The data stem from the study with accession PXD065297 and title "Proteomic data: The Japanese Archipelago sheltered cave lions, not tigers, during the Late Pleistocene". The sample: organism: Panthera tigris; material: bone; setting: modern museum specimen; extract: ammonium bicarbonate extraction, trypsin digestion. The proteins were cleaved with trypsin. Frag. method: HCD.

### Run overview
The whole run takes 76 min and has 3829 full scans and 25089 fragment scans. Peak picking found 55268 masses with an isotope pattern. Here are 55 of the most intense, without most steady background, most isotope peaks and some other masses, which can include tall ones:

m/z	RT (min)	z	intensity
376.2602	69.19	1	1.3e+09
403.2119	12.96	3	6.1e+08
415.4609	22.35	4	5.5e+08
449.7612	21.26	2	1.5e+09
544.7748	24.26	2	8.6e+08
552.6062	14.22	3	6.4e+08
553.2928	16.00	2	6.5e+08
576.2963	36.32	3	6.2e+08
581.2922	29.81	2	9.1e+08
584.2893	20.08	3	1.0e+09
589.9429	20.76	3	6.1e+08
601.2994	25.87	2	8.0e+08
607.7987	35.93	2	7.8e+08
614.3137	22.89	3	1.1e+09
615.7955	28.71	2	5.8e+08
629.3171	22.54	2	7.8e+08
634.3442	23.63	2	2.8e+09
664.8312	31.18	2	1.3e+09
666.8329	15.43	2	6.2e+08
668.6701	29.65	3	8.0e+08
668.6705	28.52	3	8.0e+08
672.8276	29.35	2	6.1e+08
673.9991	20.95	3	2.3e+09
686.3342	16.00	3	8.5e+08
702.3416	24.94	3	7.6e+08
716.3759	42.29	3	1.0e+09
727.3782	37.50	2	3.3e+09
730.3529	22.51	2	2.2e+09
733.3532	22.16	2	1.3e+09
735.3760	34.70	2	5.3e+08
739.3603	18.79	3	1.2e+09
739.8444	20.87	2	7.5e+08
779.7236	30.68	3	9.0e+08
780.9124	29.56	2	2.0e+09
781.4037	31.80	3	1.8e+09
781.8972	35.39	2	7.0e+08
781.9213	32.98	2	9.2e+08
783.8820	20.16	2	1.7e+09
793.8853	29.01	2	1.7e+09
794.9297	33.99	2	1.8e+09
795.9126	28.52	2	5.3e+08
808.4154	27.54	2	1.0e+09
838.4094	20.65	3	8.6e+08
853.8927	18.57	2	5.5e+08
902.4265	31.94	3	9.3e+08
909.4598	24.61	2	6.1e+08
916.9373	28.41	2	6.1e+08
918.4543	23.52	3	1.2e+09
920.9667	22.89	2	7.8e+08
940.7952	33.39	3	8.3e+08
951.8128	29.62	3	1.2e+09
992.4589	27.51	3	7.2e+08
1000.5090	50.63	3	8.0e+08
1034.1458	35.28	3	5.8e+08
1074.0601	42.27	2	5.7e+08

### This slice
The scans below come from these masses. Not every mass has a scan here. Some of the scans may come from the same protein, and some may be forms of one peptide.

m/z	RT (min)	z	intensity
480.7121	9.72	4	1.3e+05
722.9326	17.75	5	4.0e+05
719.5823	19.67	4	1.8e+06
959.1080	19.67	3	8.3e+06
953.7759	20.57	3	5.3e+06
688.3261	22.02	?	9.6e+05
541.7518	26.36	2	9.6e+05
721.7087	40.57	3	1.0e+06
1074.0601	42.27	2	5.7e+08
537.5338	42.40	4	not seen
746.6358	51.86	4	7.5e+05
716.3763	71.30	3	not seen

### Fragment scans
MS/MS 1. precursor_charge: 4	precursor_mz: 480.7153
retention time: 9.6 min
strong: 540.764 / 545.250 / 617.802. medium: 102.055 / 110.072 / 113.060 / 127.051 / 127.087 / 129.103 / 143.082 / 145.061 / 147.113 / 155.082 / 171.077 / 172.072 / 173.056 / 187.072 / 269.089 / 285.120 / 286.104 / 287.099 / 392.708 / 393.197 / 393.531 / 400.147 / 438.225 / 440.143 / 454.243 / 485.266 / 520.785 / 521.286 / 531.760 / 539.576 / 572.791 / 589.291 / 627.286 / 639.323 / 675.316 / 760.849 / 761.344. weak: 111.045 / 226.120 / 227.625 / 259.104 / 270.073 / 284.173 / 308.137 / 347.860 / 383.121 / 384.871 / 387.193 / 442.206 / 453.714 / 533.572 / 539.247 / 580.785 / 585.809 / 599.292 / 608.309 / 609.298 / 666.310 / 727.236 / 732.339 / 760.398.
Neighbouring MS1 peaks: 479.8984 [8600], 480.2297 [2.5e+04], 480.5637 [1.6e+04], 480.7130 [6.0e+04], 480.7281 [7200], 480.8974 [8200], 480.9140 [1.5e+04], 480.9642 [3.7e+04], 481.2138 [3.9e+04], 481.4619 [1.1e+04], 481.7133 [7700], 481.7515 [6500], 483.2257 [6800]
Peptide call: DGNP[Oxidation]GNDGPP[Oxidation]GRDGQP[Oxidation]GHK, probability 0.75
What each peak is: y10 2+ (540.764), y12 2+ (617.802), y16 3+ (545.250), y11 2+ (589.291), y4 (454.243), b2 (173.056), b3 (287.099), a2 (145.061), imm(H) (110.072), b4 (400.147), int P[Oxidation]G-CO (143.082), y6 (639.323), y13 2+ (675.316), int P[Oxidation]G (171.077), y1-H2O (129.103), y15 2+ M+1 (761.344), y10-H2O 2+ (531.760), y1 (147.113), int GN (172.072), int GP-CO (127.087), b3-H2O (269.089), y11 3+ M+1 (393.531), b5-NH3 (440.143), int GNP[Oxidation] (285.120), int GP (155.082), int P[Oxidation]GRDGQ (627.286), y15 2+ (760.849), y11 3+ (393.197), y2 (284.173), b3-NH3 (270.073), int P[Oxidation]GRD (442.206), y14 2+ (732.339), y4 2+ (227.625), b4-NH3 (383.121), int P[Oxidation]GH (308.137), a3 (259.104), y13-H2O 2+ (666.310)

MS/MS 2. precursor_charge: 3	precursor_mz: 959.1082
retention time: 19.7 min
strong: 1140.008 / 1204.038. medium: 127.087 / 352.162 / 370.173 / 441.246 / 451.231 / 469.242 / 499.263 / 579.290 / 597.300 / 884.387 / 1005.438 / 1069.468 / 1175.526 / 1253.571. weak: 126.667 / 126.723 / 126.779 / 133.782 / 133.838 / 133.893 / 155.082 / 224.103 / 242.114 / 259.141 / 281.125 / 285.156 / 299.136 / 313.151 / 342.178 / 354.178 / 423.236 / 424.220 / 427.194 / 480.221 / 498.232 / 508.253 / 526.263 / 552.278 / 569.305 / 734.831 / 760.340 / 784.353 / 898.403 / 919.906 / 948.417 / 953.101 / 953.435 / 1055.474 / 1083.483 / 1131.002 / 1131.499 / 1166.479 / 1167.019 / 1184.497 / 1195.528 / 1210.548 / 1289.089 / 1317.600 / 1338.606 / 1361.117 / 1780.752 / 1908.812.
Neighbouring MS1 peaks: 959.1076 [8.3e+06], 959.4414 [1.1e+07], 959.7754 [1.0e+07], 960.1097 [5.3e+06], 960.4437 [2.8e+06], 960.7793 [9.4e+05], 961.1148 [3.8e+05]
Peptide call: GPSGAVGAP[Oxidation]GVNGAP[Oxidation]GEAGRDGNP[Oxidation]GNDGPP[Oxidation]GR, probability 0.70
What each peak is: y24 2+ (1140.008), y26 2+ (1204.038), y5 (499.263), y11 (1069.468), y27 2+ (1253.571), b6 (469.242), b8 (597.300), b5 (370.173), b8-H2O (579.290), a6 (441.246), y25 2+ (1175.526), y18 2+ (884.387), b6-H2O (451.231), y21 2+ (1005.438), b5-H2O (352.162), a2 (127.087), y24-H2O 2+ M+1 (1131.499), a8 (569.305), y20 2+ (948.417), b3 (242.114), a5 (342.178), y30 2+ (1361.117), prec-NH3 3+ (953.435), b2 (155.082), y26-NH3 2+ (1195.528), y23 2+ (1083.483), b7 (526.263), y28 2+ (1289.089), y29 2+ (1317.600), b4 (299.136), int PSGA (313.151), int GAVG (285.156), y24-H2O 2+ (1131.002), y15 2+ (734.831), b7-H2O (508.253), prec-H2O 3+ (953.101), b3-H2O (224.103), y9 (898.403), b4-H2O (281.125), y12-H2O (1166.479), y12 (1184.497), y19 2+ (919.906), y25-NH3 2+ (1167.019)

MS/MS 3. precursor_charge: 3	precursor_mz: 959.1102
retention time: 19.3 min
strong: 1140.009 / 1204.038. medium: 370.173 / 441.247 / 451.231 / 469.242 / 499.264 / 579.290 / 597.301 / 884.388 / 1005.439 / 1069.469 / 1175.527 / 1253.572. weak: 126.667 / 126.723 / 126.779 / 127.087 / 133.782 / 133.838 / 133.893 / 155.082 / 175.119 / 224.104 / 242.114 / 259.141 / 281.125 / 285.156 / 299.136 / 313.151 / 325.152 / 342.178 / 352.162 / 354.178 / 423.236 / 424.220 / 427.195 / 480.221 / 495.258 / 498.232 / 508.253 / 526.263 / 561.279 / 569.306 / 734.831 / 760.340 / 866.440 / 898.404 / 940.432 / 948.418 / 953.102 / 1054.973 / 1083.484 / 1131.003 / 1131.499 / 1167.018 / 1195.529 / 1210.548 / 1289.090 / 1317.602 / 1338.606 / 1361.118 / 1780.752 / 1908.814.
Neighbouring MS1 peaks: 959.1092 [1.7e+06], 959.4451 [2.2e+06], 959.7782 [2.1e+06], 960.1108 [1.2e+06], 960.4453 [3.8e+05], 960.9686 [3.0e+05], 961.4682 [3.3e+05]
Peptide call: GPSGAVGAP[Oxidation]GVNGAP[Oxidation]GEAGRDGNP[Oxidation]GNDGPP[Oxidation]GR, probability 0.70
What each peak is: y24 2+ (1140.009), y26 2+ (1204.038), y5 (499.264), y27 2+ (1253.572), b6 (469.242), b5 (370.173), y25 2+ (1175.527), b8 (597.301), b8-H2O (579.290), a6 (441.247), y18 2+ (884.388), y11 (1069.469), b6-H2O (451.231), y21 2+ (1005.439), b5-H2O (352.162), a2 (127.087), y30 2+ (1361.118), y24-H2O 2+ M+1 (1131.499), y20 2+ (948.418), a8 (569.306), a5 (342.178), b3 (242.114), b2 (155.082), b7 (526.263), y29 2+ (1317.602), y23 2+ (1083.484), y28 2+ (1289.090), y26-NH3 2+ (1195.529), b4 (299.136), int PSGA (313.151), b3-H2O (224.104), prec-H2O 3+ (953.102), y15 2+ (734.831), y24-H2O 2+ (1131.003), b7-H2O (508.253), int GAVG (285.156), b4-H2O (281.125), y9 (898.404), y25-NH3 2+ (1167.018), b11 (866.440), int GPP[Oxidation]G (325.152), y22 2+ (1054.973), y1 (175.119)

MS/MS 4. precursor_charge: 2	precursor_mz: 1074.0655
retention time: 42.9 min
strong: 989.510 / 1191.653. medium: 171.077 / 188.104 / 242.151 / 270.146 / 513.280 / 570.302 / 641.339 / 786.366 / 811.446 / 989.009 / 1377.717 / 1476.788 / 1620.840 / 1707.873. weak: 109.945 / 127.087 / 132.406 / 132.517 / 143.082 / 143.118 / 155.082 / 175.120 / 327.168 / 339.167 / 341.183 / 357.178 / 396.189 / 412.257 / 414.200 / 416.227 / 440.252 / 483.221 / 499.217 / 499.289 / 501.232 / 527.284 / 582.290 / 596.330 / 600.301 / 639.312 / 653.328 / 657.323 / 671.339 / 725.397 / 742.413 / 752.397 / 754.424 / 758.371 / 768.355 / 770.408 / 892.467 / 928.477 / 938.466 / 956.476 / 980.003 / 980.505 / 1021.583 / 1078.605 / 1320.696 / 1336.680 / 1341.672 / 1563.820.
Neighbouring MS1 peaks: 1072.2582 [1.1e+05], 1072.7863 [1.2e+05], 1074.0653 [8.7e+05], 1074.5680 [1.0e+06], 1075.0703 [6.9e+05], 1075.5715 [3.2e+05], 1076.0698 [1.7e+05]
Peptide call: GLP[Oxidation]GVSGSVGEP[Oxidation]GPLGIAGPP[Oxidation]GAR, probability 0.75
What each peak is: y13 (1191.653), y22 2+ M+1 (989.510), y15 (1377.717), y22 2+ (989.009), y6 (570.302), y7 (641.339), y19 (1707.873), int P[Oxidation]GV (270.146), int P[Oxidation]G (171.077), y5 (513.280), y18 (1620.840), int GIA (242.151), y9 (811.446), y16 (1476.788), int P[Oxidation]GVS (357.178), y14 (1320.696), a5 (412.257), b5 (440.252), y22-NH3 2+ (980.505), y11 (1021.583), b11 (956.476), y17 (1563.820), int AGPP[Oxidation] (339.167), b4 (341.183), y22-H2O 2+ (980.003), int P[Oxidation]GVSGS (501.232), y12 (1078.605), y13 2+ (596.330), y1 (175.120), int P[Oxidation]GVSG (414.200), b9-H2O (752.397), b9 (770.408), a2 (143.118), y8 (754.424), a11 (928.477), int GP (155.082), b11-H2O (938.466), b6 (527.284), int GP-CO (127.087), b15 (1336.680), a9 (742.413), a6 (499.289), y4 (416.227), b8-H2O (653.328), b8 (671.339), int P[Oxidation]G-CO (143.082)

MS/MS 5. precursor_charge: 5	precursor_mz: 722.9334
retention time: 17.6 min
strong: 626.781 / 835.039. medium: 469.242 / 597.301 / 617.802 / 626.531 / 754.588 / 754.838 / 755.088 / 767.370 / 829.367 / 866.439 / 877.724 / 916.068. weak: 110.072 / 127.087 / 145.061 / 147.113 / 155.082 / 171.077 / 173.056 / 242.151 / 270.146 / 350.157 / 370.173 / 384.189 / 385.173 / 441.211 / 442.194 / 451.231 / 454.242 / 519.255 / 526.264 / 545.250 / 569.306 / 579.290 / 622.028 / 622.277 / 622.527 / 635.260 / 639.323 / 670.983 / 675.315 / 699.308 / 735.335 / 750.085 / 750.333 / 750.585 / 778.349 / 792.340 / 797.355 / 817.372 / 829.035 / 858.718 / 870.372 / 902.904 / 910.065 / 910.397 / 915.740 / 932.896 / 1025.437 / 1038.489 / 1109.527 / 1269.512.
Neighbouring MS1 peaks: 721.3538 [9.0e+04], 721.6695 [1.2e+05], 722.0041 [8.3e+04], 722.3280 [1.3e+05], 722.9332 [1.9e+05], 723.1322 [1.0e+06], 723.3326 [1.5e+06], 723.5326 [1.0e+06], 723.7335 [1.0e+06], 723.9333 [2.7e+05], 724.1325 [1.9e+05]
Peptide call: GPSGAVGAP[Oxidation]GVNGAP[Oxidation]GEAGRDGNP[Oxidation]GNDGPP[Oxidation]GRDGQP[Oxidation]GHK, probability 0.70
What each peak is: y25 3+ (835.039), y12 2+ (617.802), b10 (767.370), b8 (597.301), b11 (866.439), y27 3+ (877.724), b6 (469.242), int P[Oxidation]G (171.077), y18 2+ (902.904), y24 3+ (797.355), b8-H2O (579.290), y6 (639.323), y22 3+ (735.335), y16 3+ (545.250), y26 3+ (858.718), int DG (173.056), y4 (454.242), b5 (370.173), int P[Oxidation]GVN (384.189), a2 (127.087), y16 2+ (817.372), y13 2+ (675.315), int SG (145.061), y23 3+ (778.349), imm(H) (110.072), b2 (155.082), b6-H2O (451.231), y1 (147.113), b7 (526.264), int P[Oxidation]GVNG (441.211), y28 3+ (915.740), int P[Oxidation]GV (270.146), a8 (569.306)

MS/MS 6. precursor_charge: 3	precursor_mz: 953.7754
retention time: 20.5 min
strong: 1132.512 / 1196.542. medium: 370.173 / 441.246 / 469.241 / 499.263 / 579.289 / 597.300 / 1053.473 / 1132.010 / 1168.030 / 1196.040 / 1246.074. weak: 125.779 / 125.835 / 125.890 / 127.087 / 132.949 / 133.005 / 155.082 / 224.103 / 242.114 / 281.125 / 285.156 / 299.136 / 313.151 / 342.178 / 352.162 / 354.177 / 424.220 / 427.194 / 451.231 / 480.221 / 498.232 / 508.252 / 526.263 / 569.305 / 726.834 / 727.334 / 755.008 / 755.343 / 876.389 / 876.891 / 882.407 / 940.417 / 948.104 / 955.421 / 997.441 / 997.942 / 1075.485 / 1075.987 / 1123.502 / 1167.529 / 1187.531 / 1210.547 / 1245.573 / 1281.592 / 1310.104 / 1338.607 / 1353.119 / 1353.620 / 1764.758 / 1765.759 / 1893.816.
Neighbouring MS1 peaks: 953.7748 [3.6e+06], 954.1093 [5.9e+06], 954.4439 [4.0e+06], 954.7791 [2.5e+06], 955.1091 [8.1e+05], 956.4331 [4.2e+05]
Peptide call: GPSGAVGAP[Oxidation]GVNGAP[Oxidation]GEAGRDGNPGNDGPP[Oxidation]GR, probability 0.70
What each peak is: y24 2+ M+1 (1132.512), y26 2+ M+1 (1196.542), y24 2+ (1132.010), y5 (499.263), y26 2+ (1196.040), y27 2+ M+1 (1246.074), y11 (1053.473), b6 (469.241), y25 2+ M+1 (1168.030), b5 (370.173), b8 (597.300), b8-H2O (579.289), a6 (441.246), y27 2+ (1245.573), y18 2+ M+1 (876.891), y21 2+ M+1 (997.942), a2 (127.087), y30 2+ M+1 (1353.620), b6-H2O (451.231), b5-H2O (352.162), y18 2+ (876.389), b3 (242.114), y25 2+ (1167.529), a5 (342.178), a8 (569.305), y21 2+ (997.441), b2 (155.082), y20 2+ (940.417), prec-NH3 3+ (948.104), y23 2+ M+1 (1075.987), b7 (526.263), int PSGA (313.151), b3-H2O (224.103), y26-NH3 2+ (1187.531), b4 (299.136), y30 2+ (1353.119), int GAVG (285.156), b7-H2O (508.252), y9 (882.407), y23 2+ (1075.485), b4-H2O (281.125), y15 2+ M+1 (727.334), y15 2+ (726.834)

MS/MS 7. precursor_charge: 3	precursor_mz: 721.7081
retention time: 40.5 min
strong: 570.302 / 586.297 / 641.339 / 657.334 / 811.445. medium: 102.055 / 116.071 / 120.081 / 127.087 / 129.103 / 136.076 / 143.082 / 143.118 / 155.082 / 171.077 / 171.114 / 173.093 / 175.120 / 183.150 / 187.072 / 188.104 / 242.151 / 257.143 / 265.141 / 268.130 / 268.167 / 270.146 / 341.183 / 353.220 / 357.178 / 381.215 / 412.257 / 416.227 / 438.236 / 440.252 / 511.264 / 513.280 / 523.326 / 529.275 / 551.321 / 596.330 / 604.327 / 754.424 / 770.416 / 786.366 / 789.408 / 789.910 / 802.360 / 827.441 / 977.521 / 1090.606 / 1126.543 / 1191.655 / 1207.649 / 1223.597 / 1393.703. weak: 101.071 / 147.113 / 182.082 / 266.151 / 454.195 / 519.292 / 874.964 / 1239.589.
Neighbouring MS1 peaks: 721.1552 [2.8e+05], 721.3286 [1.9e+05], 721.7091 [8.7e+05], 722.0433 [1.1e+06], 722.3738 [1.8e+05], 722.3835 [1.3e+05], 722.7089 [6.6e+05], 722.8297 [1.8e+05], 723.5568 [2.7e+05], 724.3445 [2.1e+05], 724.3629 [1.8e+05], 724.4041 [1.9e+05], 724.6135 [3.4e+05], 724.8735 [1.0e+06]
Peptide call: GLP[Oxidation]GVSGSVGEP[Oxidation]GP[Oxidation]LGIAGPP[Oxidation]GAR, probability 0.45 / GLP[Oxidation]GVSGSVGEP[Oxidation]GPLGIAGP[Oxidation]P[Oxidation]GAR, probability 0.25
The fragments leave the site open.
What each peak is (top candidate): y7 (641.339), y6 (570.302), y9 (811.445), int P[Oxidation]G (171.077), a2 (143.118), y5 (513.280), y13 2+ (604.327), int GIA (242.151), b2 (171.114), b5 (440.252), int P[Oxidation]GV (270.146), int GP (155.082), y13 (1207.649), a5 (412.257), y8 (754.424), int P[Oxidation]GVS (357.178), y1 (175.120), y5 2+ (257.143), int GP-CO (127.087), int P[Oxidation]G-CO (143.082), y4 (416.227), b13 (1126.543), y15 (1393.703), b4 (341.183), int GPP[Oxidation] (268.130), int GE (187.072), imm(E) (102.055), b3-H2O (266.151), b14 (1239.589), y11 2+ (519.292)

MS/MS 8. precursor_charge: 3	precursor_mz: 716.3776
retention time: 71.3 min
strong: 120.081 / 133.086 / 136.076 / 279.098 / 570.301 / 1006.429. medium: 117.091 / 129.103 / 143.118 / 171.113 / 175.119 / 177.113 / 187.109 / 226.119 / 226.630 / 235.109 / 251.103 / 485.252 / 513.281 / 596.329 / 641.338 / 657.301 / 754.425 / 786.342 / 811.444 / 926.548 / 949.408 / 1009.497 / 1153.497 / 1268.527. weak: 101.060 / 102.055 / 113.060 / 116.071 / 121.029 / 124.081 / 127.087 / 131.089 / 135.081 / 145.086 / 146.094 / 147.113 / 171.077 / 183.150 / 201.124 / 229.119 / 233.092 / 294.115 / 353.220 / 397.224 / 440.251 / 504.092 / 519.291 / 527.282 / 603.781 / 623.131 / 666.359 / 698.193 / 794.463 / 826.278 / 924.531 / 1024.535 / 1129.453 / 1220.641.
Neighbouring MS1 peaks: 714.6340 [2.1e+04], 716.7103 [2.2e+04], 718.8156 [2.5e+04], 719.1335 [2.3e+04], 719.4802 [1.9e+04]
Peptide call: GLP[Oxidation]GVSGSVGEP[Oxidation]GPLGIAGPP[Oxidation]GAR, probability 0.50 / GLP[Oxidation]GVSGSVGEPGP[Oxidation]LGIAGPP[Oxidation]GAR, probability 0.20
The fragments leave the site open.
What each peak is (top candidate): y6 (570.301), y7 (641.338), y9 (811.444), y5 (513.281), a2 (143.118), y13 2+ (596.329), y1 (175.119), y8 (754.425), b2 (171.113), int AGP (226.119), y10 (924.531), b5 (440.251), b6 (527.282), imm(E) (102.055)

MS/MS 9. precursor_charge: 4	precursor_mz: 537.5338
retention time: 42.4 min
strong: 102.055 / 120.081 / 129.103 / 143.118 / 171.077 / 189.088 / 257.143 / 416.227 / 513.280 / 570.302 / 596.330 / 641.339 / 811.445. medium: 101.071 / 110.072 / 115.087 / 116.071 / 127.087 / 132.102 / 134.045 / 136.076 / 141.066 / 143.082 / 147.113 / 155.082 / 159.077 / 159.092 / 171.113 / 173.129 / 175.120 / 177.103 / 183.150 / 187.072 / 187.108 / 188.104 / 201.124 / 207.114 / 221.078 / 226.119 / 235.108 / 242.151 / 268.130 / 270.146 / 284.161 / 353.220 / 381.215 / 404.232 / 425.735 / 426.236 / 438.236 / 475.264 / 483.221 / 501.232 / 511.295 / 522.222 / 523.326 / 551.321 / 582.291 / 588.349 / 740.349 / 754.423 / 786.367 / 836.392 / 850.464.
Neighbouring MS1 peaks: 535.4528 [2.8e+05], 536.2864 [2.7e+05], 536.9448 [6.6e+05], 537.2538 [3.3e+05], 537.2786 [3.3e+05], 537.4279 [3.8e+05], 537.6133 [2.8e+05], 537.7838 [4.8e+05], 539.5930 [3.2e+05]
Peptide call: GLP[Oxidation]GVSGSVGEP[Oxidation]GPLGIAGPP[Oxidation]GAR, probability 0.35
What each peak is: y6 (570.302), a2 (143.118), y7 (641.339), y5 2+ (257.143), y4 (416.227), y5 (513.280), imm(E) (102.055), y9 (811.445), y13 2+ (596.330), b2 (171.113), int P[Oxidation]GPLG (438.236), y1 (175.120), int GIA (242.151), int P[Oxidation]GPLGI (551.321), int P[Oxidation]GV (270.146), b3 (284.161), int P[Oxidation]GP (268.130), int P[Oxidation]GVSGS (501.232), y8 (754.423), int AGP (226.119), y11 2+ (511.295), int P[Oxidation]GPL (381.215)

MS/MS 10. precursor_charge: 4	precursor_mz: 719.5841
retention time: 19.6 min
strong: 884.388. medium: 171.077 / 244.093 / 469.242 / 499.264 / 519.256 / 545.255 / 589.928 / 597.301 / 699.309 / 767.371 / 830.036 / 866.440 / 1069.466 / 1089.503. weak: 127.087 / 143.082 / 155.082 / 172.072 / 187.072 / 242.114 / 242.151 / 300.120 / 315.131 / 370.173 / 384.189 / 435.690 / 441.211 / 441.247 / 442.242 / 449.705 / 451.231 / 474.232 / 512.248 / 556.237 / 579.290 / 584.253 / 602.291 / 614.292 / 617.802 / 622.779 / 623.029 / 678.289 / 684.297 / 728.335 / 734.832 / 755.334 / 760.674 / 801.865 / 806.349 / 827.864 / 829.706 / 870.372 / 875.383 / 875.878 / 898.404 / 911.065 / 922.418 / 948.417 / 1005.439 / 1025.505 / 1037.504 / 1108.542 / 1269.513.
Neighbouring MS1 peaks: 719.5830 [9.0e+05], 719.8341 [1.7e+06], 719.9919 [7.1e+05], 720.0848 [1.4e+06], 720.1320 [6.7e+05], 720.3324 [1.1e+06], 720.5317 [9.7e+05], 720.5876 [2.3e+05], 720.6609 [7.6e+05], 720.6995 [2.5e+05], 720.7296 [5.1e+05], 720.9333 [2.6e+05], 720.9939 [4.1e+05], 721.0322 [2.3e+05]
Peptide call: GPSGAVGAP[Oxidation]GVNGAP[Oxidation]GEAGRDGNP[Oxidation]GNDGPP[Oxidation]GR, probability 0.70
What each peak is: y18 2+ (884.388), y5 (499.264), y18 3+ (589.928), y14 2+ (699.309), b8 (597.301), b10 (767.371), y11 (1069.466), b11 (866.440), int P[Oxidation]G (171.077), b6 (469.242), y17 2+ (827.864), y18-NH3 2+ (875.878), int P[Oxidation]GVN (384.189), int P[Oxidation]GVNG (441.211), b8-H2O (579.290), b13 (1037.504), y15 2+ (734.832), y9 2+ (449.705), int GEAG (315.131), y20 2+ (948.417), int NG (172.072), y21 2+ (1005.439), b5 (370.173), y6 (614.292), a2 (127.087), b3 (242.114), b14 (1108.542), b2 (155.082), y4 (442.242), int P[Oxidation]GE (300.120), int P[Oxidation]GVNGA (512.248), int GE (187.072), y18-H2O 2+ (875.383), b6-H2O (451.231), a6 (441.247), int P[Oxidation]G-CO (143.082), y7 (728.335), y9 (898.404)

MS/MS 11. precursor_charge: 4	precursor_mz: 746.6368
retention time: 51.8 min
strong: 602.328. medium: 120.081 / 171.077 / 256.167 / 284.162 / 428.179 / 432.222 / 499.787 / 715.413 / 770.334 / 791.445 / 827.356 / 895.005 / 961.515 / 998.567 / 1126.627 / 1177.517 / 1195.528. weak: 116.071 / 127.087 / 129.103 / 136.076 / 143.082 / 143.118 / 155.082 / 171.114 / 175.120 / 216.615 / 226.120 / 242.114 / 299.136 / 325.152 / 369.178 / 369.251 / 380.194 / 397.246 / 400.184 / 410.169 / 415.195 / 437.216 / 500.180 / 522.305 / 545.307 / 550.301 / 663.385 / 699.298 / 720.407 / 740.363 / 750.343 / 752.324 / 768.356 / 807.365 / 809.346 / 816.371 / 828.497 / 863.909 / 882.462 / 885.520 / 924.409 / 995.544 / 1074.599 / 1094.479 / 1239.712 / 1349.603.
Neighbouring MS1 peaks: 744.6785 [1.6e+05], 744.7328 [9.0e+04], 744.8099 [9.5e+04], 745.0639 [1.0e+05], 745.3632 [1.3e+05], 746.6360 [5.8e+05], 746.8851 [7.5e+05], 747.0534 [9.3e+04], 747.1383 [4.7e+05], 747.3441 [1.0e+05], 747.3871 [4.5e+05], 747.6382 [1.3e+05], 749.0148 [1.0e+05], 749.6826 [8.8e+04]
Peptide call: GPSGEP[Oxidation]GTAGPP[Oxidation]GTPGPQGLLGAP[Oxidation]GILGLP[Oxidation]GSR, probability 0.70
What each peak is: y6 (602.328), y4 (432.222), y7 (715.413), y10 (998.567), b14 (1195.528), y10 2+ (499.787), int P[Oxidation]G (171.077), b10 (827.356), b5 (428.179), int P[Oxidation]GI (284.162), y19 2+ (895.005), y12 (1126.627), b9 (770.334), b14-H2O (1177.517), int PGPQGL (550.301), y5 (545.307), y4 2+ (216.615), int PGPQ (380.194), int PQ (226.120), y9 (885.520), b2 (155.082), b5-H2O (410.169), y4-NH3 (415.195), a2 (127.087), b8 (699.298), y13 (1239.712), int P[Oxidation]G-CO (143.082), b3 (242.114), int P[Oxidation]GIL (397.246), b9-H2O (752.324), b10-H2O (809.346), y1 (175.120), int PGPQG (437.216), int GL-CO (143.118), int GL (171.114), b13 (1094.479), y8 (828.497), a5 (400.184), b11 (924.409), b16 (1349.603), int PP[Oxidation]GT (369.178), b4 (299.136), int GPP[Oxidation]G (325.152)

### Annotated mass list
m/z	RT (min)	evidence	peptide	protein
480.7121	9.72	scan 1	DGNP[Oxidation]GNDGPP[Oxidation]GRDGQP[Oxidation]GHK (uncertain)	COL1A2, if the peptide is right
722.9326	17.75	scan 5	GPSGAVGAP[Oxidation]GVNGAP[Oxidation]GEAGRDGNP[Oxidation]GNDGPP[Oxidation]GRDGQP[Oxidation]GHK (uncertain)	COL1A2, if the peptide is right
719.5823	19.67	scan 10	GPSGAVGAP[Oxidation]GVNGAP[Oxidation]GEAGRDGNP[Oxidation]GNDGPP[Oxidation]GR (uncertain)	COL1A2, if the peptide is right
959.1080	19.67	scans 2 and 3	GPSGAVGAP[Oxidation]GVNGAP[Oxidation]GEAGRDGNP[Oxidation]GNDGPP[Oxidation]GR (uncertain)	COL1A2, if the peptide is right
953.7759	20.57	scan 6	GPSGAVGAP[Oxidation]GVNGAP[Oxidation]GEAGRDGNPGNDGPP[Oxidation]GR (uncertain)	COL1A2, if the peptide is right
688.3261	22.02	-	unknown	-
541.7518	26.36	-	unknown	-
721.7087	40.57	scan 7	GLP[Oxidation]GVSGSVGEP[Oxidation]GP[Oxidation]LGIAGPP[Oxidation]GAR (only a guess)	COL1A2, if the peptide is right
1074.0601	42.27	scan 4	GLP[Oxidation]GVSGSVGEP[Oxidation]GPLGIAGPP[Oxidation]GAR (uncertain)	COL1A2, if the peptide is right
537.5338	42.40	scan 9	GLP[Oxidation]GVSGSVGEP[Oxidation]GPLGIAGPP[Oxidation]GAR (only a guess)	COL1A2, if the peptide is right
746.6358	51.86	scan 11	GPSGEP[Oxidation]GTAGPP[Oxidation]GTPGPQGLLGAP[Oxidation]GILGLP[Oxidation]GSR (uncertain)	COL1A2, if the peptide is right
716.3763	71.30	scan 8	GLP[Oxidation]GVSGSVGEP[Oxidation]GPLGIAGPP[Oxidation]GAR (only a guess)	COL1A2, if the peptide is right